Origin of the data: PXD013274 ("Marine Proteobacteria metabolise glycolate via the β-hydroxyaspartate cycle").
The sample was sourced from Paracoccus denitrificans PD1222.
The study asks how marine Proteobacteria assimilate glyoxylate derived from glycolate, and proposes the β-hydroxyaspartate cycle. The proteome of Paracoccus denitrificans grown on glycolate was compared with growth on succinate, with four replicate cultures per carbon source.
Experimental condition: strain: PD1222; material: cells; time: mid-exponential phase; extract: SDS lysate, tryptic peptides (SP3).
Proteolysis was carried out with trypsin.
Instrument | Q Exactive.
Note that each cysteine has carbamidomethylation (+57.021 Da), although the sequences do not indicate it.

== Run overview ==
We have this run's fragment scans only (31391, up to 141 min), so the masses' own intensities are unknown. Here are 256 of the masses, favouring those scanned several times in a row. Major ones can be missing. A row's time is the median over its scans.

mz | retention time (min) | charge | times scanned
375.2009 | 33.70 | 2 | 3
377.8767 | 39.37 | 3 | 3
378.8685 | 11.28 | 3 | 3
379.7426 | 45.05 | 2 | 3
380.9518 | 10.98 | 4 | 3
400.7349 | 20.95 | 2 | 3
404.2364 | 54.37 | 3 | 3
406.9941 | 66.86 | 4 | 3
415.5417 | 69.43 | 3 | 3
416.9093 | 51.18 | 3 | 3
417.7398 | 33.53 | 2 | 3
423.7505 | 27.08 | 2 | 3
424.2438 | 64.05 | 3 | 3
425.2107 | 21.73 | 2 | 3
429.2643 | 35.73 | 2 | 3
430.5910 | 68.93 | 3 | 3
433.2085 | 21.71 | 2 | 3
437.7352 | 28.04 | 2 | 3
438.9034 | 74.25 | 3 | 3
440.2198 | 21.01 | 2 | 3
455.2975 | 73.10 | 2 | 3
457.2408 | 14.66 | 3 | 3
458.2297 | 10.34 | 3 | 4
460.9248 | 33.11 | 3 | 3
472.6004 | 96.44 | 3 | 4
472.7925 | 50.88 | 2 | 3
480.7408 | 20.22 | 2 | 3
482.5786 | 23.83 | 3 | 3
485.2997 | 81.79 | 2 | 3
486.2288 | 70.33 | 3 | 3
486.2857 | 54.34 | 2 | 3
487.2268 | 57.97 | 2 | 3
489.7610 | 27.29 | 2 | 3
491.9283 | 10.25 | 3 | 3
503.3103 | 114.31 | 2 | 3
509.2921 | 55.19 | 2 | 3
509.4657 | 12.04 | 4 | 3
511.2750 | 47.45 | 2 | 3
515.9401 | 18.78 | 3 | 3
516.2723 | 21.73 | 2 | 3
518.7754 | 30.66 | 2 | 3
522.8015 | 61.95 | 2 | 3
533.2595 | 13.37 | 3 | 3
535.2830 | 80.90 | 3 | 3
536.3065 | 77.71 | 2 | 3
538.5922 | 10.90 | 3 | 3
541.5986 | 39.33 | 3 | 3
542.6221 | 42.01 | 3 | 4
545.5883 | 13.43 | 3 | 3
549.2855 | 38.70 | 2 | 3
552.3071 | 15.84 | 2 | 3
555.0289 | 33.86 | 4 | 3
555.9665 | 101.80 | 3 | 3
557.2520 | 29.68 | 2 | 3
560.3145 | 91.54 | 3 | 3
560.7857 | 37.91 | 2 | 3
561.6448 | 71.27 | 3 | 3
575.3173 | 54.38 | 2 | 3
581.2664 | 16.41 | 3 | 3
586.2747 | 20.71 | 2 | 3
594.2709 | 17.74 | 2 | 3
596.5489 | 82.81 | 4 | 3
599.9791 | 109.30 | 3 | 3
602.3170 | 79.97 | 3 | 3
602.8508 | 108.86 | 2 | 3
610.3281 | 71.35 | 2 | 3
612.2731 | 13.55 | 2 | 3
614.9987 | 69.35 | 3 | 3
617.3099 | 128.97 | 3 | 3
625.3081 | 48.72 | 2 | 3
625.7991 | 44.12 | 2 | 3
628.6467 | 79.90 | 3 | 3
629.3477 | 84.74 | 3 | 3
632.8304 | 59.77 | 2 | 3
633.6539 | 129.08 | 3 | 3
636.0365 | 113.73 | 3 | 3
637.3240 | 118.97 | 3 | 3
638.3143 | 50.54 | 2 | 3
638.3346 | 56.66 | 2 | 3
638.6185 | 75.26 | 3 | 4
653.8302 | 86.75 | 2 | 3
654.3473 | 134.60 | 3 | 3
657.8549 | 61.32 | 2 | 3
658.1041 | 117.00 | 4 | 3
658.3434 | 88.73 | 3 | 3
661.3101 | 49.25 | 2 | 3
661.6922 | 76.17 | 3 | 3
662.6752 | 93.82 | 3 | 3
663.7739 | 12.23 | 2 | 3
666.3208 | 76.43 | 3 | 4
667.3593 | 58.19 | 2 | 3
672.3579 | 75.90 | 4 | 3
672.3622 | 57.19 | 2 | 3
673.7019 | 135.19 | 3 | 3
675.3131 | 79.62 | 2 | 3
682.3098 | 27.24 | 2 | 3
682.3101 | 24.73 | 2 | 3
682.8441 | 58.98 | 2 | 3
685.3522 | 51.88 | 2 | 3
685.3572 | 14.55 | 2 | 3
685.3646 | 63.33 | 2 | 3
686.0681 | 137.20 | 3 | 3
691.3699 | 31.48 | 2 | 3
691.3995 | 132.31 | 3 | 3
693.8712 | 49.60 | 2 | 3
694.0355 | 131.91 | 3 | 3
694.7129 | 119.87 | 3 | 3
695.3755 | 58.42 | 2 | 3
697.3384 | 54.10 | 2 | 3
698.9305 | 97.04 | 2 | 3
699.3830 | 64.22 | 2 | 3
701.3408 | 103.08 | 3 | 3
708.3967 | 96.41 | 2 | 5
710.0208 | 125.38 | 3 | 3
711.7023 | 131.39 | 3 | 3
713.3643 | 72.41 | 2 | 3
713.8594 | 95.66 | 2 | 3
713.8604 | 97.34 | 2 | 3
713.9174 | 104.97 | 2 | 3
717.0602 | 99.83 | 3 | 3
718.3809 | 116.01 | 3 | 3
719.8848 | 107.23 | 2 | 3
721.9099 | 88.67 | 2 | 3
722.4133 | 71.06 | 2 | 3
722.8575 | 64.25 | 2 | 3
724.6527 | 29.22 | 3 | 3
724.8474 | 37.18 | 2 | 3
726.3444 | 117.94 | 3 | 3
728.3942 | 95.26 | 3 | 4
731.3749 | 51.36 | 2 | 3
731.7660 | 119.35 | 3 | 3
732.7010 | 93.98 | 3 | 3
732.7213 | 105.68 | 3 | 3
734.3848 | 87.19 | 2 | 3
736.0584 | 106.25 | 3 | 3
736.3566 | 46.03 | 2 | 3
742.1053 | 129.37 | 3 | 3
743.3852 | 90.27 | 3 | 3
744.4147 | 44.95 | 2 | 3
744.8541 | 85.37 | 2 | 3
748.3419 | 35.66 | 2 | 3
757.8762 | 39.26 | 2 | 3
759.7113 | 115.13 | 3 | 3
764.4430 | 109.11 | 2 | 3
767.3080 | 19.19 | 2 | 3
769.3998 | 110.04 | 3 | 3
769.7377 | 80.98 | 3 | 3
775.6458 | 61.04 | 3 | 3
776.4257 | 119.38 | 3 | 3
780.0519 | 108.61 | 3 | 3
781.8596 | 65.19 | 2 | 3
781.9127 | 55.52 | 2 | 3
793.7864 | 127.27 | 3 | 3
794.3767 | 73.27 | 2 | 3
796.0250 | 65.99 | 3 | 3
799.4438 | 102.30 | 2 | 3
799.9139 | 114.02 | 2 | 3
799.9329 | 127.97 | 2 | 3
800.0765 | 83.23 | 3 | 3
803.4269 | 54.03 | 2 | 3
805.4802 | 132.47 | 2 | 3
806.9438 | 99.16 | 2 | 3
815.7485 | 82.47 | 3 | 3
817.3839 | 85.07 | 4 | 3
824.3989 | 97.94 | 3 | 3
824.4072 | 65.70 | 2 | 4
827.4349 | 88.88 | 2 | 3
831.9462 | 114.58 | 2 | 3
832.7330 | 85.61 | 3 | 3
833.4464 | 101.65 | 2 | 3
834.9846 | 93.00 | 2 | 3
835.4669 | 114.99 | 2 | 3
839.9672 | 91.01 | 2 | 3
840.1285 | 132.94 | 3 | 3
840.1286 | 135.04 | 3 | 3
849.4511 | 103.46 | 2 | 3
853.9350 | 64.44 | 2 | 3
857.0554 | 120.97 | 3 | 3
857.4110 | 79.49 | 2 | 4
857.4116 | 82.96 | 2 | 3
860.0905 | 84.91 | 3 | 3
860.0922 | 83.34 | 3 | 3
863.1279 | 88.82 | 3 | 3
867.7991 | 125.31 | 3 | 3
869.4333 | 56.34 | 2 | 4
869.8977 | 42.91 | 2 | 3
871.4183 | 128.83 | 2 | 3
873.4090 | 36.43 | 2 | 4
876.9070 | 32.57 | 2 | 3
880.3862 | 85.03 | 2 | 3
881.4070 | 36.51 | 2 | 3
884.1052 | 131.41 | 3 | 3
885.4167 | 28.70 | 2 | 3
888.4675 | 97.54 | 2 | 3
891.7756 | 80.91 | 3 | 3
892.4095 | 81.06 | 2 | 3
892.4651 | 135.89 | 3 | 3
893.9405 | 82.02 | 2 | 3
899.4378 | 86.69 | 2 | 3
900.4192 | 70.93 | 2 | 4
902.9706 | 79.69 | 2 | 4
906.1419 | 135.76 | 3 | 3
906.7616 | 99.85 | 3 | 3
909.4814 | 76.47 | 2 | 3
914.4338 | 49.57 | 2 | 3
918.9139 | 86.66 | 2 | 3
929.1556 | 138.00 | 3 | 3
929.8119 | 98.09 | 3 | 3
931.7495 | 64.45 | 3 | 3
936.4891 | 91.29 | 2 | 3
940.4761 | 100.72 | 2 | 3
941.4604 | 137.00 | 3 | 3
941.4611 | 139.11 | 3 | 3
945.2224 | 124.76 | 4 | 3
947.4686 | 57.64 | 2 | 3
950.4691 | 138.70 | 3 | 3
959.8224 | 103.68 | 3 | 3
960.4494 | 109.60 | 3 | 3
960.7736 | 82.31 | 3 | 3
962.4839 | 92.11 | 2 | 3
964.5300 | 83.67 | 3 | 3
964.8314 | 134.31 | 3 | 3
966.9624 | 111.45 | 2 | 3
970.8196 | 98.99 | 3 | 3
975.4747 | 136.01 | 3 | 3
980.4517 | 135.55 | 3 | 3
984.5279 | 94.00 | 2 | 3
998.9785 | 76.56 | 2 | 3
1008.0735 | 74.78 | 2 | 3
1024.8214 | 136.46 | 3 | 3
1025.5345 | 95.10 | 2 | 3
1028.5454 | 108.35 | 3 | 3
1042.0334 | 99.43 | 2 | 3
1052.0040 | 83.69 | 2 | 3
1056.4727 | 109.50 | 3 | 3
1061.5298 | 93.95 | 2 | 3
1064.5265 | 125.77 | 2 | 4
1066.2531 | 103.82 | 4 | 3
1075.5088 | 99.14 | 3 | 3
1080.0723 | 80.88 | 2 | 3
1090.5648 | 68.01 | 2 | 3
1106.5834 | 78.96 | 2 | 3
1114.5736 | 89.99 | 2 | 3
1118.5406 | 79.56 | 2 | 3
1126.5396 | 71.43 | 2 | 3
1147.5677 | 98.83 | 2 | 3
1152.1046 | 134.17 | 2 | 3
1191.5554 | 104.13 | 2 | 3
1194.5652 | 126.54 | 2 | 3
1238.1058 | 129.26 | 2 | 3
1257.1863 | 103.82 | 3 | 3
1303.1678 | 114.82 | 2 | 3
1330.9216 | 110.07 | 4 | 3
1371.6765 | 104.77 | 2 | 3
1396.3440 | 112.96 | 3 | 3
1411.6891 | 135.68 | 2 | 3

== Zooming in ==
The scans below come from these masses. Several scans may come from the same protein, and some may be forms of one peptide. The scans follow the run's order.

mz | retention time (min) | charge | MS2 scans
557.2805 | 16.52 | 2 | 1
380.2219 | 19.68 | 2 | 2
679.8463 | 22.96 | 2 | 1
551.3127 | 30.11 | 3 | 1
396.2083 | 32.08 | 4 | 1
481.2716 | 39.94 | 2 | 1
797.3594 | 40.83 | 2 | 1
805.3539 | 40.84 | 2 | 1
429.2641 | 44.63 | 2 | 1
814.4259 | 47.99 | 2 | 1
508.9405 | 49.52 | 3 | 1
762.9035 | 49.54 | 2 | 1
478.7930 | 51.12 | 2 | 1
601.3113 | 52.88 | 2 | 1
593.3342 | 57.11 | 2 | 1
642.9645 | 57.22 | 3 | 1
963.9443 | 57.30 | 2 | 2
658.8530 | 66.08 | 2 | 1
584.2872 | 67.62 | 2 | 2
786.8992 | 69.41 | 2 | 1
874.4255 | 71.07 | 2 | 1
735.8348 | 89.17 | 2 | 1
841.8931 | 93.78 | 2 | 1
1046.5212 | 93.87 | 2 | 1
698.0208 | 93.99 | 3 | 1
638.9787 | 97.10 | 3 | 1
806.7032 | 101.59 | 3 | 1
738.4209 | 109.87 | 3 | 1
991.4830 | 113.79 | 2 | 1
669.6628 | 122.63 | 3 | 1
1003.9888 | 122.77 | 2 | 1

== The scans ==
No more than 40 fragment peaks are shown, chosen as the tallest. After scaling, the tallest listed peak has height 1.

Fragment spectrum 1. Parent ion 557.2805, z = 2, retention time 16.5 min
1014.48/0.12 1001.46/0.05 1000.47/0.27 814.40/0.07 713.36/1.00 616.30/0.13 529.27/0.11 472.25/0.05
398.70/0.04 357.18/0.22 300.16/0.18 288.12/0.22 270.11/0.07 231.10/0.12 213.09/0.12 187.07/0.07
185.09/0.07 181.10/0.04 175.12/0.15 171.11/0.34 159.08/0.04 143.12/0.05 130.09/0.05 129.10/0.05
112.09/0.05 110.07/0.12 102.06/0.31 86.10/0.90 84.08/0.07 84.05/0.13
Annotation:
- y1 +R, 175.12
- y4 +PAE, 472.25
- y5 +G, 529.27
- y6 +S, 616.30
- y7 +P, 713.36
- y7++, 357.18
- y8 +T, 814.40
- y10 +GE, 1000.47
- b2 +IG, 171.11
- b3 +E, 300.16
- y8-H2O++, 398.70
- a2, 143.12
- internal-GE-CO, 159.08
- internal-PS, 185.09
- internal-GE, 187.07
- internal-ET-H2O, 213.09
- internal-ET, 231.10
- internal-GET-H2O, 270.11
- internal-GET, 288.12
- Imm-E-H2O, 84.05
- Imm-L/I, 86.10
- Imm-E, 102.06
- Imm-R-NH3, 112.09
Top candidate: IGETPSGPAER, 99%
Source protein: Tol-Pal system protein TolQ (tolQ, A1AZV1)

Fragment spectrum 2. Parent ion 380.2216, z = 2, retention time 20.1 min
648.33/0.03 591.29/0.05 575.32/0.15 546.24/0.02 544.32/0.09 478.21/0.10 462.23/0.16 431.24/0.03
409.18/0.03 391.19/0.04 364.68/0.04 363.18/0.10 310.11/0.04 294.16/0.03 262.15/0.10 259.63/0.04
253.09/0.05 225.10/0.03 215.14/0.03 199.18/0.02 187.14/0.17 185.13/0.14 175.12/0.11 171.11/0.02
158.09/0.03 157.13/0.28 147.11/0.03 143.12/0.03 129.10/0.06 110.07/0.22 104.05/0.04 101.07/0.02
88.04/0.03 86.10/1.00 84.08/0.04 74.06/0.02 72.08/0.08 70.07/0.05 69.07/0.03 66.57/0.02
Annotation:
- y1 +R, 175.12
- y2 +S, 262.15
- y3 +E, 391.19
- y4 +A, 462.23
- y5 +I, 575.32
- b2 +AL, 185.13
- y1-NH3, 158.09
- a2, 157.13
- Imm-L/I, 86.10
Top candidate: ALIAESR, 99%
Source protein: Anthranilate synthase component 1 (trpE, A1B3Y0)
Looks chimeric with: DHGVHIDGMR (3+), giving b2 253.09, b3 310.11, y3 363.18, b4 409.18, y4 478.21, b5 546.24, y5 591.29

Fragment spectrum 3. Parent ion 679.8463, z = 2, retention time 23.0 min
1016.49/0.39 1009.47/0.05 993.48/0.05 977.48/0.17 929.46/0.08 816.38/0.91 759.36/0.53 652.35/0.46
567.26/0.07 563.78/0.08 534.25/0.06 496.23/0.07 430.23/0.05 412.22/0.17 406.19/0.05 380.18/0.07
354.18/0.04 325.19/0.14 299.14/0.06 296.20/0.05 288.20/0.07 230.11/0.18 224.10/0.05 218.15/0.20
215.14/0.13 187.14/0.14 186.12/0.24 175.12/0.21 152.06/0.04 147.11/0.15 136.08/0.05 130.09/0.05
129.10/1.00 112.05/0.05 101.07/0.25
Annotation:
- y1 +R, 175.12
- y3 +AC, 406.19
- y4 +Q, 534.25
- y7 +PGA, 759.36
- y7++, 380.18
- y8 +G, 816.38
- y9 +L, 929.46
- y10 +S, 1016.49
- b2 +IT, 215.14
- b4 +QS, 430.23
- y11-H2O++, 563.78
- b3-H2O, 325.19
- b4-H2O, 412.22
- a2, 187.14
- internal-TQ, 230.11
- internal-PGAQ, 354.18
- Imm-Q, 101.07
Top candidate: ITQSLGPGAQACR, 99%
Source protein: DUF2478 domain-containing protein (Pden_2557, A1B550)

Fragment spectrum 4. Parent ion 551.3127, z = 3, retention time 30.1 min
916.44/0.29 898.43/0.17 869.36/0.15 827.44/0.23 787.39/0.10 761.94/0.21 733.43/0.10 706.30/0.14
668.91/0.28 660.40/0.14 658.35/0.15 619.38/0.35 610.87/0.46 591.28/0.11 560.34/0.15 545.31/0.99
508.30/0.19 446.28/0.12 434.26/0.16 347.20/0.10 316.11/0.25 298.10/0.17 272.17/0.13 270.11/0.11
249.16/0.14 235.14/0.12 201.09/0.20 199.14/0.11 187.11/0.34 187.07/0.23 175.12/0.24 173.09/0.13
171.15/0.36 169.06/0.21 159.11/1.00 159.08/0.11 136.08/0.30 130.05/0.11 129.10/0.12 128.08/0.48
Annotation:
- y1 +R, 175.12
- y2 +P, 272.17
- y8++, 434.26
- y11++ +TIR, 619.38
- y12++ +V, 668.91
- y12+++, 446.28
- y13++ +E, 733.43
- y14++ +G, 761.94
- y14+++, 508.30
- b2 +EG, 187.07
- b3 +E, 316.11
- y10-NH3++, 560.34
- y11-NH3++, 610.87
- y12-NH3++, 660.40
- b2-H2O, 169.06
- b3-H2O, 298.10
- a2, 159.08
- p-H2O+++, 545.31
Top candidate: EGEVTIRPIAGTRPR, 99%
Source protein: Anthranilate synthase component 1 (trpE, A1B3Y0)

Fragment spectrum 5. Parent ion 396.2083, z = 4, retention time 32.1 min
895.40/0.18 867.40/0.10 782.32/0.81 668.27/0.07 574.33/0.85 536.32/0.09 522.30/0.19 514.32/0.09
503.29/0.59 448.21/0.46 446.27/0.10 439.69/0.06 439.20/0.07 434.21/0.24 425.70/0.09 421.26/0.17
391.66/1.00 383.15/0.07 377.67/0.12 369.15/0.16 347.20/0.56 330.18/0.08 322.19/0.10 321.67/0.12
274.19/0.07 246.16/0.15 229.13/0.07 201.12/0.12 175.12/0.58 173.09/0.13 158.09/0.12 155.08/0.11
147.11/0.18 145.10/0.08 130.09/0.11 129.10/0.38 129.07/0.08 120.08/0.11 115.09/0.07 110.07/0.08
Annotation:
- y1 +R, 175.12
- y2 +A, 246.16
- y3 +T, 347.20
- y4 +V, 446.27
- y5 +G, 503.29
- y6 +A, 574.33
- b6, 668.27
- b7 +N, 782.32
- b7++, 391.66
- b8 +L, 895.40
- b8++, 448.21
- y1-NH3, 158.09
- y2-NH3, 229.13
- y3-NH3, 330.18
- b7-NH3++, 383.15
- b8-H2O++, 439.20
- b8-NH3++, 439.69
- internal-AG, 129.07
- internal-TA-CO, 145.10
- internal-TA-H2O, 155.08
- internal-TA, 173.09
- internal-VT, 201.12
- Imm-H, 110.07
Top candidate: SHRDDGNLIAGVTAR, 99%
Source protein: Tol-Pal system protein TolQ (tolQ, A1AZV1)

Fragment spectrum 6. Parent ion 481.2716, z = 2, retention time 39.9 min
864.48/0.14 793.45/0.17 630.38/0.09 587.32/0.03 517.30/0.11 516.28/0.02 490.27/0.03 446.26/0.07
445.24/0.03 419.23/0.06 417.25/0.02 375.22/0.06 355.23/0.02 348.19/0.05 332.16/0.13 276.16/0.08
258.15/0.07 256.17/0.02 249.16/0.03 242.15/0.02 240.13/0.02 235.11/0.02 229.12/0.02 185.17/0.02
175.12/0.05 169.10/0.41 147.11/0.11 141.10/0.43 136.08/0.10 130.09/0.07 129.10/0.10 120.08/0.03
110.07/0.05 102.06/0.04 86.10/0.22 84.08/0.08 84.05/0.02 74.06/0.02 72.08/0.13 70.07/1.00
Annotation:
- y1 +K, 147.11
- y2 +E, 276.16
- y3 +V, 375.22
- y4 +A, 446.26
- y5 +A, 517.30
- y6 +L, 630.38
- y7 +Y, 793.45
- y8 +A, 864.48
- b2 +PA, 169.10
- b3 +Y, 332.16
- b4 +L, 445.24
- b5 +A, 516.28
- b6 +A, 587.32
- y1-H2O, 129.10
- y1-NH3, 130.09
- y2-H2O, 258.15
- a2, 141.10
- a4, 417.25
- internal-VE, 229.12
- internal-AY, 235.11
- internal-AAV, 242.15
- internal-LAA, 256.17
- internal-AYL, 348.19
- internal-LAAV, 355.23
- internal-AYLA, 419.23
- Imm-P, 70.07
- Imm-V, 72.08
- Imm-E-H2O, 84.05
- Imm-K-NH3, 84.08
- Imm-L/I, 86.10
- Imm-E, 102.06
- Imm-Y, 136.08
Top candidate: PAYLAAVEK, 99%
Source protein: Anthranilate synthase component 1 (trpE, A1B3Y0)

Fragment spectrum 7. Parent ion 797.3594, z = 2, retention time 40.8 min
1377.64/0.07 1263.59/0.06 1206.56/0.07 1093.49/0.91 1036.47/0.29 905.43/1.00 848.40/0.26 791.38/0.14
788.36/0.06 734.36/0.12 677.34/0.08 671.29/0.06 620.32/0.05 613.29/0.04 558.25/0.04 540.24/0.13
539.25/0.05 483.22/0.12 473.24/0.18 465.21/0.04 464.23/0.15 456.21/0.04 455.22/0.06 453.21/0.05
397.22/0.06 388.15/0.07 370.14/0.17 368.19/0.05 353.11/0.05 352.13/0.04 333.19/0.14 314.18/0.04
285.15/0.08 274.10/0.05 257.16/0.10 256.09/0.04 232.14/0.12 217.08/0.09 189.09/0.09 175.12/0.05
Annotation:
- y1 +R, 175.12
- y2 +G, 232.14
- y3 +T, 333.19
- y4 +M, 464.23
- y6 +GV, 620.32
- y7 +G, 677.34
- y8 +G, 734.36
- y9 +G, 791.38
- y10 +G, 848.40
- y11 +G, 905.43
- y11++, 453.21
- y12 +M, 1036.47
- y13 +G, 1093.49
- y14 +L, 1206.56
- y15 +G, 1263.59
- y17 +GG, 1377.64
- b2 +SE, 217.08
- b3 +G, 274.10
- b5 +GG, 388.15
- b7 +LG, 558.25
- b3-H2O, 256.09
- b5-H2O, 370.14
- b6-H2O, 483.22
- b7-H2O, 540.24
- b8-H2O, 671.29
- a2, 189.09
- p-H2O++, 788.36
Top candidate: SEGGGLGMGGGGGGVMTGR, 99%
Source protein: Protein-export membrane protein SecG (Pden_3712, A1B8D5)

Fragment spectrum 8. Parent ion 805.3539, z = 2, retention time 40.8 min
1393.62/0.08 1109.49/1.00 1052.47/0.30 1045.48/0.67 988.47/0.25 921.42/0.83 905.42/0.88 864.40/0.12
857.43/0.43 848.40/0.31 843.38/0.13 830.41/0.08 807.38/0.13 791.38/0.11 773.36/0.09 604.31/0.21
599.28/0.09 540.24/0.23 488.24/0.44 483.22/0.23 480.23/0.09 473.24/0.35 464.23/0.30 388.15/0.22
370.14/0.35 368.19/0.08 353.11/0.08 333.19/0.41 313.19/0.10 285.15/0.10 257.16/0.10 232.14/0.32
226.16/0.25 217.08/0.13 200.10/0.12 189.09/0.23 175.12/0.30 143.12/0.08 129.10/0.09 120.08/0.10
Compared with scan 7, this peptide measures about 15.99 Da heavier. Shared peaks include scan 7's b2, b5, y1, y2 and y3. Shifted by that mass: scan 7's y4 to 480.23, y9 to 807.38, y10 to 864.40, y11 to 921.42, y12 to 1052.47.
Annotation:
- y1 +R, 175.12
- y2 +G, 232.14
- y3 +T, 333.19
- y4 +M[Oxidation], 480.23
- y9, 807.38
- y10 +G, 864.40
- y11 +G, 921.42
- y12 +M, 1052.47
- y13 +G, 1109.49
- y17, 1393.62
- b2 +SE, 217.08
- b5 +GGG, 388.15
- y11-CH4SO, 857.43
- y12-CH4SO, 988.47
- y13-CH4SO, 1045.48
- b5-H2O, 370.14
- b6-H2O, 483.22
- b7-H2O, 540.24
- a2, 189.09
- p-CH4SO++, 773.36
Top candidate: SEGGGLGMGGGGGGVM[Oxidation]TGR, 55%; else SEGGGLGM[Oxidation]GGGGGGVMTGR, 40%
Positional isomers that this scan does not fully resolve.
Source protein: Protein-export membrane protein SecG (Pden_3712, A1B8D5)

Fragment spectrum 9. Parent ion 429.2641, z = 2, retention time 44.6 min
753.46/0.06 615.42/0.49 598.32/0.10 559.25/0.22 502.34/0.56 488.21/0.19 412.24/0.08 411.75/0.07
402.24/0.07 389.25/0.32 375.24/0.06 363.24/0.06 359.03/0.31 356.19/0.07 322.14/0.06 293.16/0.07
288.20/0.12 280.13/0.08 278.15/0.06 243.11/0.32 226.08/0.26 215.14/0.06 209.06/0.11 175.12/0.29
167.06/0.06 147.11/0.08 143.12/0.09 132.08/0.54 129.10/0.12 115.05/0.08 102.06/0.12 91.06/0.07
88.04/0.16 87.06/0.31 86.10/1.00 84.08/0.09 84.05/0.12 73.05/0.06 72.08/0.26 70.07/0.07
Annotation:
- y1 +R, 175.12
- y2 +I, 288.20
- y3 +T, 389.25
- y4 +L, 502.34
- y5 +L, 615.42
- b2 +NQ, 243.11
- b3 +L, 356.19
- y6-H2O++, 363.24
- b2-NH3, 226.08
- a1, 87.06
- internal-LT, 215.14
- Imm-Q-NH3, 84.05
- Imm-L/I, 86.10
Top candidate: NQLLTIR, 99%
Source protein: Anthranilate synthase component 1 (trpE, A1B3Y0)

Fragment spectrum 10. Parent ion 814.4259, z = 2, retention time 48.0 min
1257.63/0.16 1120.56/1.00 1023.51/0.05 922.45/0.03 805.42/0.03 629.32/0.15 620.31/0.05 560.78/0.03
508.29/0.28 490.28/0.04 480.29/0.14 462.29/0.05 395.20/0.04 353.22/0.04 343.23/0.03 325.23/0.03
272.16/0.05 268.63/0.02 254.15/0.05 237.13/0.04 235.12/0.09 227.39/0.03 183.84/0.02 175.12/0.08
Annotation:
- y1 +R, 175.12
- y7, 922.45
- y8 +T, 1023.51
- y9 +P, 1120.56
- y9++, 560.78
- y10 +H, 1257.63
- y10++, 629.32
- b3 +IGT, 272.16
- b5 +VH, 508.29
- y10-H2O++, 620.31
- b3-H2O, 254.15
- b4-H2O, 353.22
- b5-H2O, 490.28
- a5, 480.29
- p-H2O++, 805.42
- internal-HP, 235.12
- internal-VH, 237.13
- internal-GTVH, 395.20
Top candidate: IGTVHPTEQFTIER, 90%
Source protein: Anthranilate synthase component 1 (trpE, A1B3Y0)

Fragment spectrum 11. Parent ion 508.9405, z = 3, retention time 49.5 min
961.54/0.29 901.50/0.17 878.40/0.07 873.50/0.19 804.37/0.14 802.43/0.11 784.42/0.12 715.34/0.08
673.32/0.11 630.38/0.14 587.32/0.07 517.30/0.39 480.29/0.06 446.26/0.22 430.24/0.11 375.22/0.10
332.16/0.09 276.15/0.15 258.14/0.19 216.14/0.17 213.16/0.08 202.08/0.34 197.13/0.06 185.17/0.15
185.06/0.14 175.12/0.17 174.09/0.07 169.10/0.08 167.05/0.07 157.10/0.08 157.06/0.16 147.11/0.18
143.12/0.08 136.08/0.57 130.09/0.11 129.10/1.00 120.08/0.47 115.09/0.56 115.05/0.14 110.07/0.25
Against scan 6, the neutral mass is about 563.27 Da heavier. Recurring here: that scan's y1, y2, y3, y4, y5 and y6.
Annotation:
- y1 +K, 147.11
- y2 +E, 276.15
- y3 +V, 375.22
- y4 +A, 446.26
- y5 +A, 517.30
- y6 +L, 630.38
- y9 +PAY, 961.54
- b2 +SN, 202.08
- y1-H2O, 129.10
- y1-NH3, 130.09
- y2-H2O, 258.14
- b2-NH3, 185.06
- b7-NH3, 715.34
- b8-NH3, 878.40
- a2, 174.09
- internal-PA, 169.10
- internal-SK, 216.14
- internal-PAY, 332.16
- internal-PAYLAA, 587.32
- Imm-F, 120.08
- Imm-Y, 136.08
Top candidate: SNFSKPAYLAAVEK, 99%
Source protein: Anthranilate synthase component 1 (trpE, A1B3Y0)

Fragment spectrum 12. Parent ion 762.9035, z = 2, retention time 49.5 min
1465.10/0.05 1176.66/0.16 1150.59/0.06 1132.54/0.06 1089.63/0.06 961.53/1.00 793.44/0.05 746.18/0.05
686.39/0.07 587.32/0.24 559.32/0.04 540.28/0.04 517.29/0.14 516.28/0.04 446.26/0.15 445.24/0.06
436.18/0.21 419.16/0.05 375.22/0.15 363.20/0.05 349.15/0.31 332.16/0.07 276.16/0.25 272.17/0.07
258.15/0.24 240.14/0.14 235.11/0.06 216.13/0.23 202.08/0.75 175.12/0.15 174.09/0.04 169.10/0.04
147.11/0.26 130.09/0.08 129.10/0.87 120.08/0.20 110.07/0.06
The same neutral mass as scan 11, at another charge and at about the same time. Shared peaks include scan 11's b2, y1, y2, y3, y4, y5 and y9.
Annotation:
- y1 +K, 147.11
- y2 +E, 276.16
- y3 +V, 375.22
- y4 +A, 446.26
- y5 +A, 517.29
- y7 +YL, 793.44
- y9 +PA, 961.53
- y10 +K, 1089.63
- y11 +S, 1176.66
- b2 +SN, 202.08
- b3 +F, 349.15
- b4 +S, 436.18
- b10++, 540.28
- b11 +A, 1150.59
- y1-H2O, 129.10
- y1-NH3, 130.09
- y2-H2O, 258.15
- b4-NH3, 419.16
- a2, 174.09
- internal-PA, 169.10
- internal-SK, 216.13
- internal-FS, 235.11
- internal-PAY, 332.16
- internal-FSK, 363.20
- internal-PAYL, 445.24
- internal-PAYLA, 516.28
- internal-PAYLAA, 587.32
- Imm-F, 120.08
Top candidate: SNFSKPAYLAAVEK, 99%
Source protein: Anthranilate synthase component 1 (trpE, A1B3Y0)

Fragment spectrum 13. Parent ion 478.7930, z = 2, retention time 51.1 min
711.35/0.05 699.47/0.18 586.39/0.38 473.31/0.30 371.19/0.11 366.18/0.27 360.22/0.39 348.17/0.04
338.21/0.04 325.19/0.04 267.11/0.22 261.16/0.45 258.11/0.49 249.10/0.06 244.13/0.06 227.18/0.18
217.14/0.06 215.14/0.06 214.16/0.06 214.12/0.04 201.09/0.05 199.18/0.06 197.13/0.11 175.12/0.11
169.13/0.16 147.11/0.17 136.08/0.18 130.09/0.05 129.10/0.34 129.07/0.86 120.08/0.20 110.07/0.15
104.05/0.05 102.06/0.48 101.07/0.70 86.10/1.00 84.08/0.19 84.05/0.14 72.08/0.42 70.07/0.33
Annotation:
- y1 +K, 147.11
- y2 +N, 261.16
- y3 +V, 360.22
- y4 +I, 473.31
- y5 +L, 586.39
- y6 +L, 699.47
- b2 +GA, 129.07
- b3 +E, 258.11
- b4 +L, 371.19
- y1-H2O, 129.10
- y1-NH3, 130.09
- y2-NH3, 244.13
- a2, 101.07
- internal-LL-CO, 199.18
- internal-AE, 201.09
- internal-VN, 214.12
- internal-LL, 227.18
- Imm-V, 72.08
- Imm-E-H2O, 84.05
- Imm-K-NH3, 84.08
- Imm-L/I, 86.10
- Imm-E, 102.06
Top candidate: GAELLIVNK, 99%
Source protein: DUF2478 domain-containing protein (Pden_2557, A1B550)

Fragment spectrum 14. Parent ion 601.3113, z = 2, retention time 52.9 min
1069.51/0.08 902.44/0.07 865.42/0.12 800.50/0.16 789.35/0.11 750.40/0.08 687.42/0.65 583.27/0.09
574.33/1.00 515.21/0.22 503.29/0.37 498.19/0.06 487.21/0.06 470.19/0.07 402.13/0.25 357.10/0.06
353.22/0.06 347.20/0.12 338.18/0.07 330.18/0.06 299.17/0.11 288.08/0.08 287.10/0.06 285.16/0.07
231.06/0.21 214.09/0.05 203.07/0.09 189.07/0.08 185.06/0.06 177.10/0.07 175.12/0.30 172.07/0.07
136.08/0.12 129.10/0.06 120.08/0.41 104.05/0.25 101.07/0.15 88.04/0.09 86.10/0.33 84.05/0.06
Relative to scan 5, this peptide measures about 380.20 Da lighter. The peaks in common include scan 5's y1, y3, y5 and y6. Shifted by that mass: that scan's b6 to 288.08 (b3 here), b7 to 402.13 (b4 here), b8 to 515.21 (b5 here).
Annotation:
- y1 +R, 175.12
- y3 +TA, 347.20
- y5 +GV, 503.29
- y6 +A, 574.33
- y7 +I, 687.42
- y8 +L, 800.50
- b2 +DD, 231.06
- b3 +G, 288.08
- b4 +N, 402.13
- b5 +L, 515.21
- y3-NH3, 330.18
- b5-NH3, 498.19
- a1, 88.04
- a2, 203.07
- a5, 487.21
- internal-GN, 172.07
- internal-GNL, 285.16
- internal-DGN, 287.10
- Imm-L/I, 86.10
Top candidate: DDGNLIAGVTAR, 99%
Source protein: Tol-Pal system protein TolQ (tolQ, A1AZV1)

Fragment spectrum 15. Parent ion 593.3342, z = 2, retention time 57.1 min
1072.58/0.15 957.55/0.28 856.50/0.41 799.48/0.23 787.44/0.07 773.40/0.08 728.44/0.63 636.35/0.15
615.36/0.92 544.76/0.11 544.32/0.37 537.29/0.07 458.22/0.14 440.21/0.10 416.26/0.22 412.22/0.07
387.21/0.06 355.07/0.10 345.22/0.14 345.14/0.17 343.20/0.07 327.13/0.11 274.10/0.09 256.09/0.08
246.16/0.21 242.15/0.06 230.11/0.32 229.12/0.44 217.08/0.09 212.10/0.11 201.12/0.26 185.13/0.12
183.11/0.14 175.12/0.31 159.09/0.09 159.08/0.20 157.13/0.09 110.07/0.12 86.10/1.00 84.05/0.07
Annotation:
- y1 +R, 175.12
- y2 +A, 246.16
- y3 +V, 345.22
- y4 +A, 416.26
- y5 +Q, 544.32
- y6 +A, 615.36
- y7 +L, 728.44
- y8 +A, 799.48
- y9 +G, 856.50
- y10 +T, 957.55
- y11 +D, 1072.58
- b2 +LD, 229.12
- b5 +TGA, 458.22
- b5-H2O, 440.21
- a2, 201.12
- internal-AL-CO, 157.13
- internal-TG, 159.08
- internal-AL, 185.13
- internal-TGA-H2O, 212.10
- internal-DT, 217.08
- internal-TGA, 230.11
- internal-GAL, 242.15
- internal-DTG-H2O, 256.09
- internal-DTG, 274.10
- internal-TGAL, 343.20
- internal-DTGA, 345.14
- Imm-Q-NH3, 84.05
- Imm-L/I, 86.10
Top candidate: LDTGALAQAVAR, 99%
Source protein: DUF2478 domain-containing protein (Pden_2557, A1B550)

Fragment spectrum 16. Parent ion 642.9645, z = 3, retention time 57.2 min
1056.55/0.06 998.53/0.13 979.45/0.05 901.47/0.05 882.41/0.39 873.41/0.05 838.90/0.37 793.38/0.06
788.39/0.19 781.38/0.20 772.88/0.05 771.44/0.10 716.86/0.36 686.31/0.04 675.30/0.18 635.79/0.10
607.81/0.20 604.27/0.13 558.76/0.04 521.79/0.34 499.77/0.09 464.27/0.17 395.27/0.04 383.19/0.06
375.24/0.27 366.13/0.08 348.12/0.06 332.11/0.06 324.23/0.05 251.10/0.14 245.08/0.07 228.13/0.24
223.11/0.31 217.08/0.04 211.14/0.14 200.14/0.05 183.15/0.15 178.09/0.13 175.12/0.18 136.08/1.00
Annotation:
- y1 +R, 175.12
- y3 +SL, 375.24
- y7, 771.44
- y8++ +R, 464.27
- y9++ +D, 521.79
- y11++ +GD, 607.81
- y13++ +FA, 716.86
- y14++ +E, 781.38
- y15++ +D, 838.90
- y16++ +S, 882.41
- b2 +YS, 251.10
- b3 +D, 366.13
- y14-NH3++, 772.88
- y16-H2O++, 873.41
- b3-H2O, 348.12
- a2, 223.11
- internal-DE-CO, 217.08
- internal-DE, 245.08
- internal-SDE, 332.11
- Imm-Y, 136.08
Top candidate: YSDEFAGDDRPALDSLR, 99%
Source protein: Anthranilate synthase component 1 (trpE, A1B3Y0)

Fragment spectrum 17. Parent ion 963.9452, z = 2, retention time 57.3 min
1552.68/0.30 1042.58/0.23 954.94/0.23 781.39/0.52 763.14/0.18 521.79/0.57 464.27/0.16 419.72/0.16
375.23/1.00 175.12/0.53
Same neutral mass as scan 16, at another charge and at about the same time. Recurring here: scan 16's y1, y3, y8++, y9++ and y14++.
Annotation:
- y1 +R, 175.12
- y3 +SL, 375.23
- y8++, 464.27
- y9 +D, 1042.58
- y9++, 521.79
- y14++, 781.39
- b14, 1552.68
- p-H2O++, 954.94
Top candidate: YSDEFAGDDRPALDSLR, 90%
Source protein: Anthranilate synthase component 1 (trpE, A1B3Y0)

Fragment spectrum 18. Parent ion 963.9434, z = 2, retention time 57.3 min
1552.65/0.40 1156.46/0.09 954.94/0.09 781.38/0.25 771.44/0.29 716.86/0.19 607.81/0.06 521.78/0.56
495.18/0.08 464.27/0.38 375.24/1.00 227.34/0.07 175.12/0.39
Same neutral mass as scan 16, at another charge and at about the same time. Shared peaks include that scan's y1, y3, y7, y8++, y9++, y11++, y13++ and y14++.
Annotation:
- y1 +R, 175.12
- y3 +SL, 375.24
- y7, 771.44
- y8++ +R, 464.27
- y9++ +D, 521.78
- y11++ +GD, 607.81
- y13++ +FA, 716.86
- y14++ +E, 781.38
- b4, 495.18
- b10, 1156.46
- b14, 1552.65
- p-H2O++, 954.94
Top candidate: YSDEFAGDDRPALDSLR, 99%
Source protein: Anthranilate synthase component 1 (trpE, A1B3Y0)

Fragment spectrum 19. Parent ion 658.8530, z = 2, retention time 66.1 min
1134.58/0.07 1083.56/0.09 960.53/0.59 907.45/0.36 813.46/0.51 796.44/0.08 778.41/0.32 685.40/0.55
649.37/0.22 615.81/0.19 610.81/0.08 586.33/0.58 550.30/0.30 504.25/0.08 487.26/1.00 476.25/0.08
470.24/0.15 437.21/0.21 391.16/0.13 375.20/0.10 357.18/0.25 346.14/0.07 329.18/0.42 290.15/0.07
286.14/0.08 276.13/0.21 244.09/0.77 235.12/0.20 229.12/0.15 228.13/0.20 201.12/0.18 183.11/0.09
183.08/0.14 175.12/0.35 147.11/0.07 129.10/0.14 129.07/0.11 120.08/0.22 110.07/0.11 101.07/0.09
Annotation:
- y1 +R, 175.12
- y4 +PSQ, 487.26
- y5 +V, 586.33
- y6 +V, 685.40
- y7 +Q, 813.46
- y8 +F, 960.53
- b2 +AG, 129.07
- b3 +D, 244.09
- b4 +I, 357.18
- b5 +F, 504.25
- y4-NH3, 470.24
- y7-NH3, 796.44
- a2, 101.07
- a4, 329.18
- a5, 476.25
- internal-DI-CO, 201.12
- internal-QV, 228.13
- internal-DI, 229.12
- internal-FQ, 276.13
- internal-GDI, 286.14
- internal-FQV, 375.20
- Imm-F, 120.08
Top candidate: AGDIFQVVPSQR, 99%
Source protein: Anthranilate synthase component 1 (trpE, A1B3Y0)

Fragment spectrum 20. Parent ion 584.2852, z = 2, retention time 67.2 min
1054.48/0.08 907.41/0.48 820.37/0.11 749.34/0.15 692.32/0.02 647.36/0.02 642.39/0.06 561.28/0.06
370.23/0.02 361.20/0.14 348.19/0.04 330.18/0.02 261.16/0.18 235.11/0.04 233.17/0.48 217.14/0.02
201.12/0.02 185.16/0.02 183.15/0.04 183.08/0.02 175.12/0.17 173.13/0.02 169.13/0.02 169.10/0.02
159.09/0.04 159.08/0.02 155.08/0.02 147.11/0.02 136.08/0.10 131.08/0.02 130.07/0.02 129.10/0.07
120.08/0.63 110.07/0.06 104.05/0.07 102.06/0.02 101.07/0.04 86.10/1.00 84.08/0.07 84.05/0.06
Annotation:
- y1 +R, 175.12
- y2 +W, 361.20
- y4 +AE, 561.28
- y5 +M, 692.32
- y6 +G, 749.34
- y7 +A, 820.37
- y8 +S, 907.41
- y9 +F, 1054.48
- b2 +IF, 261.16
- b3 +S, 348.19
- b3-H2O, 330.18
- a2, 233.17
- internal-SA-CO, 131.08
- internal-SA, 159.08
- internal-FS, 235.11
- Imm-E-H2O, 84.05
- Imm-L/I, 86.10
- Imm-E, 102.06
- Imm-M, 104.05
- Imm-F, 120.08
- Imm-W, 159.09
Top candidate: IFSAGMAEWR, 99%
Source protein: Tol-Pal system protein TolQ (tolQ, A1AZV1)

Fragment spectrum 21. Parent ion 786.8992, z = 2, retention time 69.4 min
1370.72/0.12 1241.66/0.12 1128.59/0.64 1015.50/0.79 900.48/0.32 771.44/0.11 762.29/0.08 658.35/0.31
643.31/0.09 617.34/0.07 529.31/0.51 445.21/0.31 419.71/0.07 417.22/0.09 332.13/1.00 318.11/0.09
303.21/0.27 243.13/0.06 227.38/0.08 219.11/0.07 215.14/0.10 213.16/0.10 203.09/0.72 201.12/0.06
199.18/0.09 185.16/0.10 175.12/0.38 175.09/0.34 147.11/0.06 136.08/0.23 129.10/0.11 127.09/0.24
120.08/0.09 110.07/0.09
Annotation:
- y1 +R, 175.12
- y2 +K, 303.21
- y4 +PE, 529.31
- y5 +E, 658.35
- y6 +L, 771.44
- y7 +E, 900.48
- y8 +D, 1015.50
- y9 +I, 1128.59
- y11 +EI, 1370.72
- b2 +AM, 203.09
- b3 +E, 332.13
- b4 +I, 445.21
- a2, 175.09
- a4, 417.22
- internal-EI-CO, 215.14
- internal-EI, 243.13
Top candidate: AMEIIDELEPEKR, 99%
Source protein: Anthranilate synthase component 1 (trpE, A1B3Y0)

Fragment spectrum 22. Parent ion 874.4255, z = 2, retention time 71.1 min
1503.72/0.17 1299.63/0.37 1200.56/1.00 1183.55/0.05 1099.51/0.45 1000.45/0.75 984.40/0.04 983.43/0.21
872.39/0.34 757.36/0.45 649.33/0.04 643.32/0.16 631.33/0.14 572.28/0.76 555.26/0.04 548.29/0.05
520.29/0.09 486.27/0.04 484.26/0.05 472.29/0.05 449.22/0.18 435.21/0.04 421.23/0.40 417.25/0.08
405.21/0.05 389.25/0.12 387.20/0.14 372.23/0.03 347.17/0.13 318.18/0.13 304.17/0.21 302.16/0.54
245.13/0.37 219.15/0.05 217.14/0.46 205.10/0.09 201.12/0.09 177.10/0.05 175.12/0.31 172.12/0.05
Annotation:
- y1 +R, 175.12
- y3 +GD, 347.17
- y6 +PGA, 572.28
- y7 +A, 643.32
- y8 +N, 757.36
- y9 +D, 872.39
- y10 +Q, 1000.45
- y11 +V, 1099.51
- y12 +T, 1200.56
- y13 +V, 1299.63
- y15 +GF, 1503.72
- b2 +ML, 245.13
- b3 +G, 302.16
- b4 +F, 449.22
- b5 +V, 548.29
- b6 +T, 649.33
- y6-NH3, 555.26
- y10-NH3, 983.43
- y12-NH3, 1183.55
- b6-H2O, 631.33
- a2, 217.14
- a4, 421.23
- a5, 520.29
- internal-GF-CO, 177.10
- internal-VT, 201.12
- internal-GF, 205.10
- internal-GFV, 304.17
- internal-LGF, 318.18
- internal-GFVT, 405.21
- internal-LGFV, 417.25
Top candidate: MLGFVTVQDNAPGAGDR, 99%
Source protein: DUF2478 domain-containing protein (Pden_2557, A1B550)

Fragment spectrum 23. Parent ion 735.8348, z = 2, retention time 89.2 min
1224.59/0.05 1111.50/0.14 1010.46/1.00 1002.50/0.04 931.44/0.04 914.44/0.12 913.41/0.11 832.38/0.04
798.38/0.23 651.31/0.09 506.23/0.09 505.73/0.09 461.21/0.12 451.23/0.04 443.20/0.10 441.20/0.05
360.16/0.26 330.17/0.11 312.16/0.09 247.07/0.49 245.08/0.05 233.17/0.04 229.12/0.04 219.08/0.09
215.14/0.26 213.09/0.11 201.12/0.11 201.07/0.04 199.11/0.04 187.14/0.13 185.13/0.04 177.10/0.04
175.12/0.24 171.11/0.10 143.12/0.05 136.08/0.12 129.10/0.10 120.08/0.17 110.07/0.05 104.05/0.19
Annotation:
- y1 +R, 175.12
- y3 +FE, 451.23
- y5 +AE, 651.31
- y6 +F, 798.38
- y7 +D, 913.41
- y8 +P, 1010.46
- y8++, 505.73
- y9 +T, 1111.50
- y10 +I, 1224.59
- b2 +MD, 247.07
- b3 +I, 360.16
- b4 +T, 461.21
- b4-H2O, 443.20
- a2, 219.08
- internal-TP-CO, 171.11
- internal-IT-CO, 187.14
- internal-TP, 199.11
- internal-DI-CO, 201.12
- internal-PD, 213.09
- internal-IT, 215.14
- internal-DI, 229.12
- internal-DIT-H2O, 312.16
- internal-DIT, 330.17
- Imm-M, 104.05
- Imm-F, 120.08
- y8++ iso1, 506.23
Top candidate: MDITPDFAEFER, 99%
Source protein: Anthranilate synthase component 1 (trpE, A1B3Y0)

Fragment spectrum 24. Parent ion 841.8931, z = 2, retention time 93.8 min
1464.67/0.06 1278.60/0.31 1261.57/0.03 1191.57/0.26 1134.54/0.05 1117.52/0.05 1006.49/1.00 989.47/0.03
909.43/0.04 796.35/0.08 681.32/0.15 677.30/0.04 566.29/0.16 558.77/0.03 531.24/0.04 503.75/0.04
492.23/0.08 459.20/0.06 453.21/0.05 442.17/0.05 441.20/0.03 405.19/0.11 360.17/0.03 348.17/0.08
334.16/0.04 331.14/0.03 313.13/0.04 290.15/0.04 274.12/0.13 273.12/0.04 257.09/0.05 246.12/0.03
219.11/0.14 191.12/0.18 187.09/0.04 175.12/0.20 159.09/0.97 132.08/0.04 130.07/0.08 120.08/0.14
Annotation:
- y1 +R, 175.12
- y2 +D, 290.15
- y3 +Y, 453.21
- y4 +L, 566.29
- y5 +D, 681.32
- y6 +D, 796.35
- y7 +L, 909.43
- y8 +P, 1006.49
- y8++, 503.75
- y9 +Q, 1134.54
- y10 +G, 1191.57
- y11 +S, 1278.60
- y12 +W, 1464.67
- b2 +AF, 219.11
- b3 +W, 405.19
- b4 +S, 492.23
- b6 +GQ, 677.30
- y2-NH3, 273.12
- y9-NH3, 1117.52
- y9-H2O++, 558.77
- y11-NH3, 1261.57
- b5-H2O, 531.24
- a2, 191.12
- internal-WS-CO, 246.12
- internal-WS, 274.12
- internal-WSG-H2O, 313.13
- internal-WSG, 331.14
- internal-FW, 334.16
- internal-PLDD, 441.20
- internal-WSGQ, 459.20
- Imm-F, 120.08
- Imm-W, 159.09
Top candidate: AFWSGQPLDDLYDR, 99%
Source protein: Tol-Pal system protein TolQ (tolQ, A1AZV1)

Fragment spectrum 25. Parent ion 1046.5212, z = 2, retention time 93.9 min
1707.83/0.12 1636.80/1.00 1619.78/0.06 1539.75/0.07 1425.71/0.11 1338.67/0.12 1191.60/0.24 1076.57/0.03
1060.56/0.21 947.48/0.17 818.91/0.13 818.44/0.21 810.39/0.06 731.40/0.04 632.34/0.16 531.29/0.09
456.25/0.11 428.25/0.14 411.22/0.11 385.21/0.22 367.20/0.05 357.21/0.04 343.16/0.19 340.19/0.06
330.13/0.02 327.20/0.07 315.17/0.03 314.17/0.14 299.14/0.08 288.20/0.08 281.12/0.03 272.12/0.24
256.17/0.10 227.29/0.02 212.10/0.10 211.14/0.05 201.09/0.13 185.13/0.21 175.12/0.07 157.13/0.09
Annotation:
- y1 +R, 175.12
- y2 +I, 288.20
- y5 +GGE, 531.29
- y6 +T, 632.34
- y7 +V, 731.40
- y8 +S, 818.44
- y9 +E, 947.48
- y10 +L, 1060.56
- y11 +M, 1191.60
- y12 +F, 1338.67
- y13 +S, 1425.71
- y14 +N, 1539.75
- y15 +P, 1636.80
- y15++, 818.91
- y16 +A, 1707.83
- b2 +LA, 185.13
- b3 +E, 314.17
- b4 +A, 385.21
- b5 +A, 456.25
- y15-NH3, 1619.78
- y15-NH3++, 810.39
- b4-H2O, 367.20
- a2, 157.13
- a4, 357.21
- a5, 428.25
- internal-AE, 201.09
- internal-PN, 212.10
- internal-AEA, 272.12
- internal-PNS-H2O, 281.12
- internal-PNS, 299.14
- internal-VTGG, 315.17
- internal-AEAA, 343.16
Top candidate: LAEAAPNSFMLESVTGGEIR, 99%
Source protein: Anthranilate synthase component 1 (trpE, A1B3Y0)

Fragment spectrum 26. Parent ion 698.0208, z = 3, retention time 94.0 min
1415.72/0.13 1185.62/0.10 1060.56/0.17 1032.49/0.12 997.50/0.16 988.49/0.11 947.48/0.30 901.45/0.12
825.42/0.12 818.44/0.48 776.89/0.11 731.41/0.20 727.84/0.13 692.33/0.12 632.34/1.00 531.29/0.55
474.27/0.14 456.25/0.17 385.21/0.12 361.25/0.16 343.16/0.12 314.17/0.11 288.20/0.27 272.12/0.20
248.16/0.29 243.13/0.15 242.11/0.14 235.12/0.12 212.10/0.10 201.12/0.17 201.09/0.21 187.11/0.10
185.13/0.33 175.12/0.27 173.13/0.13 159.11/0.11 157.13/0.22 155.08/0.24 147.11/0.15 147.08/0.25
Same neutral mass as scan 25, in a different charge state and at about the same time. Shared peaks include that scan's y1, y2, y5, y6, y7, y8, y9 and y10.
Annotation:
- y1 +R, 175.12
- y2 +I, 288.20
- y4 +GE, 474.27
- y5 +G, 531.29
- y6 +T, 632.34
- y7 +V, 731.41
- y8 +S, 818.44
- y9 +E, 947.48
- y10 +L, 1060.56
- b2 +LA, 185.13
- b3 +E, 314.17
- b4 +A, 385.21
- b5 +A, 456.25
- b9, 901.45
- b10 +M, 1032.49
- a2, 157.13
- internal-SV-CO, 159.11
- internal-VT-CO, 173.13
- internal-SV, 187.11
- internal-AE, 201.09
- internal-VT, 201.12
- internal-PN, 212.10
- internal-LE, 243.13
- internal-AEA, 272.12
- internal-AEAA, 343.16
Top candidate: LAEAAPNSFMLESVTGGEIR, 99%
Source protein: Anthranilate synthase component 1 (trpE, A1B3Y0)

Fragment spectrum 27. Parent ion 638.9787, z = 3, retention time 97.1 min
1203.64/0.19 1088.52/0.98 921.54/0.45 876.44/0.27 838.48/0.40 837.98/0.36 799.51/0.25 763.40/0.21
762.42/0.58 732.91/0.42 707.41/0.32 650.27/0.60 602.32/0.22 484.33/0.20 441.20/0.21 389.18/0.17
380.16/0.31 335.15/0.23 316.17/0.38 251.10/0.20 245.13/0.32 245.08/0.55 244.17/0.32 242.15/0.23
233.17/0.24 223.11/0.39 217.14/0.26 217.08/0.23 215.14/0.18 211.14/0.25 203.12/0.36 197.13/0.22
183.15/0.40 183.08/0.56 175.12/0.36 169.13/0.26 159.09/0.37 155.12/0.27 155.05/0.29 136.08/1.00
Annotation:
- y1 +R, 175.12
- y2 +C, 335.15
- y4 +WE, 650.27
- y6 +LI, 876.44
- y8 +PD, 1088.52
- b2 +YS, 251.10
- b3-H2O, 380.16
- a2, 223.11
- Imm-Y, 136.08
- Imm-W, 159.09
Top candidate: YSFIGMKPDLIWECR, 90%
Source protein: Anthranilate synthase component 1 (trpE, A1B3Y0)

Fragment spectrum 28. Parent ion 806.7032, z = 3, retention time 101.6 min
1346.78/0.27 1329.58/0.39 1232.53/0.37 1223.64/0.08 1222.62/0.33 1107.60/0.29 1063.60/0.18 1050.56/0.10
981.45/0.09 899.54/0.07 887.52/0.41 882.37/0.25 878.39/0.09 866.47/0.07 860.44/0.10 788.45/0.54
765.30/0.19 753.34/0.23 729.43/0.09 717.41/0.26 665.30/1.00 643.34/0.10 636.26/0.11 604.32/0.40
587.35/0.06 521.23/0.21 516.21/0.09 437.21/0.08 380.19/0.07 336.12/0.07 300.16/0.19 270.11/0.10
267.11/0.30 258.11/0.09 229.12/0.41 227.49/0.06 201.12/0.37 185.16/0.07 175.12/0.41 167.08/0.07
Annotation:
- y1 +R, 175.12
- y3 +WC, 521.23
- y4 +D, 636.26
- y5 +E, 765.30
- y6 +I, 878.39
- y9 +PEQ, 1232.53
- y10 +P, 1329.58
- y10++, 665.30
- b5-H2O, 516.21
- internal-AGE, 258.11
- internal-GEL, 300.16
Top candidate: EFAGELAEELPPEQIEDWCR, 90%
Source protein: DUF2478 domain-containing protein (Pden_2557, A1B550)

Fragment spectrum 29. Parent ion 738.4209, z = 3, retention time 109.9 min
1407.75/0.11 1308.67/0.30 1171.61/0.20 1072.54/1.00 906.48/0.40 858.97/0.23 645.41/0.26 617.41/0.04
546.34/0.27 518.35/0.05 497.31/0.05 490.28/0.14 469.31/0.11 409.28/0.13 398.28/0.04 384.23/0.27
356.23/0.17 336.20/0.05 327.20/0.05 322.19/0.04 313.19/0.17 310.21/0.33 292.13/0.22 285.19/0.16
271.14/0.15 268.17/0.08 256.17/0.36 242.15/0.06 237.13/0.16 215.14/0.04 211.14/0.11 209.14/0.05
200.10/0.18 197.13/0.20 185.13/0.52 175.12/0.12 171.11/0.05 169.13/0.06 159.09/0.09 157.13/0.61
Annotation:
- y1 +R, 175.12
- y2 +F, 322.19
- y4 +PA, 490.28
- y9, 1072.54
- y10 +V, 1171.61
- y11 +H, 1308.67
- y12 +V, 1407.75
- y15++ +PVL, 858.97
- b2 +AL, 185.13
- b3 +A, 256.17
- b4 +A, 327.20
- b5 +G, 384.23
- b6 +I, 497.31
- a2, 157.13
- a5, 356.23
- a6, 469.31
- internal-PV-CO, 169.13
- internal-GI, 171.11
- internal-PV, 197.13
- internal-AAG, 200.10
- internal-VH-CO, 209.14
- internal-IP, 211.14
- internal-VH, 237.13
- internal-QL, 242.15
- internal-GIP, 268.17
- internal-IPV, 310.21
- internal-LAAG, 313.19
- internal-VHV, 336.20
- internal-PVLV, 409.28
- internal-PVLVH, 546.34
- internal-PVLVHV, 645.41
Top candidate: ALAAGIPVLVHVPDEQLPAFR, 99%
Source protein: DUF2478 domain-containing protein (Pden_2557, A1B550)

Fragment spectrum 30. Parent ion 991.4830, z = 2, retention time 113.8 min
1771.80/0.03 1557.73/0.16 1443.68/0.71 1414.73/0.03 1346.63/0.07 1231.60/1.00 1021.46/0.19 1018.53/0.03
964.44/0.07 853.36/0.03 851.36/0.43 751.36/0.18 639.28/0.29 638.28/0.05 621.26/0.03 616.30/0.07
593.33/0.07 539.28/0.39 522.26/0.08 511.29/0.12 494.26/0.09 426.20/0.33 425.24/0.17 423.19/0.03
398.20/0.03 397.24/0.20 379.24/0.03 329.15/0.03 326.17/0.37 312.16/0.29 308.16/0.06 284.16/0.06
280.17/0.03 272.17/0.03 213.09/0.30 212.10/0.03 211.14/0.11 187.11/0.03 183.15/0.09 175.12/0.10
Annotation:
- y1 +R, 175.12
- y5, 639.28
- y7 +PD, 851.36
- y8 +L, 964.44
- y9 +G, 1021.46
- y11 +PL, 1231.60
- y11++, 616.30
- y12 +D, 1346.63
- y13 +P, 1443.68
- y14 +N, 1557.73
- b2 +LP, 211.14
- b3 +D, 326.17
- b4 +V, 425.24
- b5 +N, 539.28
- b7 +PD, 751.36
- b10 +PLG, 1018.53
- b14, 1414.73
- b3-H2O, 308.16
- b5-NH3, 522.26
- a2, 183.15
- a4, 397.24
- internal-NP, 212.10
- internal-PD, 213.09
- internal-PDV, 312.16
- internal-DVN, 329.15
- internal-PDVN, 426.20
- internal-PDPLGL, 593.33
- internal-PDVNPD, 638.28
Top candidate: LPDVNPDPLGLPDAMMMR, 99%
Source protein: Anthranilate synthase component 1 (trpE, A1B3Y0)

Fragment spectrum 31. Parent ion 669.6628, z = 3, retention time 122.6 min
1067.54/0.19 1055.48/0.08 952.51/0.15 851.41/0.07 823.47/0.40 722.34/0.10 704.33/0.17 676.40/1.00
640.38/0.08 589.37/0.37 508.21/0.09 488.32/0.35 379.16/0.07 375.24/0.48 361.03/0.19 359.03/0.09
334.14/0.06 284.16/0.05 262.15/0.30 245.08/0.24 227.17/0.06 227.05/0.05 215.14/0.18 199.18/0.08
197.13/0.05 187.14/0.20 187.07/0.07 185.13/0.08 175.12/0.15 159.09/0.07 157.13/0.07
Annotation:
- y1 +R, 175.12
- y2 +S, 262.15
- y3 +L, 375.24
- y4 +I, 488.32
- y5 +T, 589.37
- y6 +S, 676.40
- y7 +F, 823.47
- y8 +E, 952.51
- y9 +D, 1067.54
- b2 +IT, 215.14
- b7, 722.34
- b10 +FAD, 1055.48
- b2-H2O, 197.13
- b7-H2O, 704.33
- a2, 187.14
- internal-AD, 187.07
- internal-IL-CO, 199.18
- internal-IL, 227.17
- internal-DE, 245.08
- internal-FAD, 334.14
- internal-TGGY, 379.16
Top candidate: ITGGYETFADEFSTILSR, 99%
Source protein: Tol-Pal system protein TolQ (tolQ, A1AZV1)

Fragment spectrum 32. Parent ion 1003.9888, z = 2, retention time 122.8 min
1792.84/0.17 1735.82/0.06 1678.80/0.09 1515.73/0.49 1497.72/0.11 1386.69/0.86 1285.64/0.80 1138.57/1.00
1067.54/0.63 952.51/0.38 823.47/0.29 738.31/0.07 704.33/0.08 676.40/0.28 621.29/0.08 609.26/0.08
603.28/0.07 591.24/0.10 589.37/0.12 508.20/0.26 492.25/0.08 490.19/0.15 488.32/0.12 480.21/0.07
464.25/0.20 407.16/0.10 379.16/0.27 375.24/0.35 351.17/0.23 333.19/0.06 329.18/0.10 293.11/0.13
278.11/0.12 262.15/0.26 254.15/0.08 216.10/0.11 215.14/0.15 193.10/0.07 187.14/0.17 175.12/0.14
Same neutral mass as scan 31, at another charge and at about the same time. Recurring here: scan 31's y2, y3, y4, y5, y6, y7, y8 and y9.
Annotation:
- y1 +R, 175.12
- y2 +S, 262.15
- y3 +L, 375.24
- y4 +I, 488.32
- y5 +T, 589.37
- y6 +S, 676.40
- y7 +F, 823.47
- y8 +E, 952.51
- y9 +D, 1067.54
- y10 +A, 1138.57
- y11 +F, 1285.64
- y12 +T, 1386.69
- y13 +E, 1515.73
- y14 +Y, 1678.80
- y15 +G, 1735.82
- y16 +G, 1792.84
- b2 +IT, 215.14
- b4 +GG, 329.18
- b5 +Y, 492.25
- b6 +E, 621.29
- y13-H2O, 1497.72
- b3-H2O, 254.15
- b6-H2O, 603.28
- b7-H2O, 704.33
- a2, 187.14
- a5, 464.25
- internal-TGG, 216.10
- internal-GGY, 278.11
- internal-YE, 293.11
- internal-TGGY, 379.16
- internal-GGYE, 407.16
Top candidate: ITGGYETFADEFSTILSR, 99%
Source protein: Tol-Pal system protein TolQ (tolQ, A1AZV1)

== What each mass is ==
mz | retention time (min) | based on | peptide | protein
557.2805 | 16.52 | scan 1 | IGETPSGPAER | tolQ
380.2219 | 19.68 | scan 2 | ALIAESR | trpE
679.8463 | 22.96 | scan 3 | ITQSLGPGAQACR | DUF2478 domain-containing protein (A1B550)
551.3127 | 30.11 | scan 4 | EGEVTIRPIAGTRPR | trpE
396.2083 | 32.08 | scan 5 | SHRDDGNLIAGVTAR | tolQ
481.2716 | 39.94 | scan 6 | PAYLAAVEK | trpE
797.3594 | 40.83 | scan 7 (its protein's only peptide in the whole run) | SEGGGLGMGGGGGGVMTGR | Protein-export membrane protein SecG (A1B8D5) (rests on one peptide)
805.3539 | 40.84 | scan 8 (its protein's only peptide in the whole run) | SEGGGLGMGGGGGGVM[Oxidation]TGR (site uncertain) | Protein-export membrane protein SecG (A1B8D5) (rests on one peptide)
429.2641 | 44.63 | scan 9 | NQLLTIR | trpE
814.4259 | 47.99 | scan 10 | IGTVHPTEQFTIER | trpE
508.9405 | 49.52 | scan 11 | SNFSKPAYLAAVEK | trpE
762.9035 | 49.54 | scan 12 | SNFSKPAYLAAVEK | trpE
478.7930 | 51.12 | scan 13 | GAELLIVNK | DUF2478 domain-containing protein (A1B550)
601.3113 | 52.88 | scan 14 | DDGNLIAGVTAR | tolQ
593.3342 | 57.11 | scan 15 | LDTGALAQAVAR | DUF2478 domain-containing protein (A1B550)
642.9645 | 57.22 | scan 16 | YSDEFAGDDRPALDSLR | trpE
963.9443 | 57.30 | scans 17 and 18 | YSDEFAGDDRPALDSLR | trpE
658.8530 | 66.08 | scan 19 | AGDIFQVVPSQR | trpE
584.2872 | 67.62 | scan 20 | IFSAGMAEWR | tolQ
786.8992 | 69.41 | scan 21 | AMEIIDELEPEKR | trpE
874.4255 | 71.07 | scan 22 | MLGFVTVQDNAPGAGDR | DUF2478 domain-containing protein (A1B550)
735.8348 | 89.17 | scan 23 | MDITPDFAEFER | trpE
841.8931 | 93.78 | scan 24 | AFWSGQPLDDLYDR | tolQ
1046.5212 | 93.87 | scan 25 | LAEAAPNSFMLESVTGGEIR | trpE
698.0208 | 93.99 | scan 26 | LAEAAPNSFMLESVTGGEIR | trpE
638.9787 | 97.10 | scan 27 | YSFIGMKPDLIWECR | trpE
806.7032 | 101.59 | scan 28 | EFAGELAEELPPEQIEDWCR | DUF2478 domain-containing protein (A1B550)
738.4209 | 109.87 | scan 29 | ALAAGIPVLVHVPDEQLPAFR | DUF2478 domain-containing protein (A1B550)
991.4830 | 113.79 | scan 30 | LPDVNPDPLGLPDAMMMR | trpE
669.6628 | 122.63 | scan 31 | ITGGYETFADEFSTILSR | tolQ
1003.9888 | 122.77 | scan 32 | ITGGYETFADEFSTILSR | tolQ

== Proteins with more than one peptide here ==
- Scans 1, 5, 14, 20, 24, 31 and 32: 6 peptides of Tol-Pal system protein TolQ (tolQ, A1AZV1). These scans cover residues 64-98, 100-114 and 209-226 of its 231 residues.
- Scans 2, 4, 6, 9, 10, 11, 12, 16, 17, 18, 19, 21, 23, 25, 26, 27 and 30: 13 peptides of Anthranilate synthase component 1 (trpE, A1B3Y0). These scans cover residues 1-12, 19-25, 40-59, 62-76, 88-111, 140-157, 224-237, 244-255, 303-317, 358-371 and 413-425 of its 500 residues.
- Scans 3, 13, 15, 22, 28 and 29: 6 peptides of DUF2478 domain-containing protein (Pden_2557, A1B550). These scans cover residues 1-17, 65-89, 97-105 and 123-163 of its 171 residues.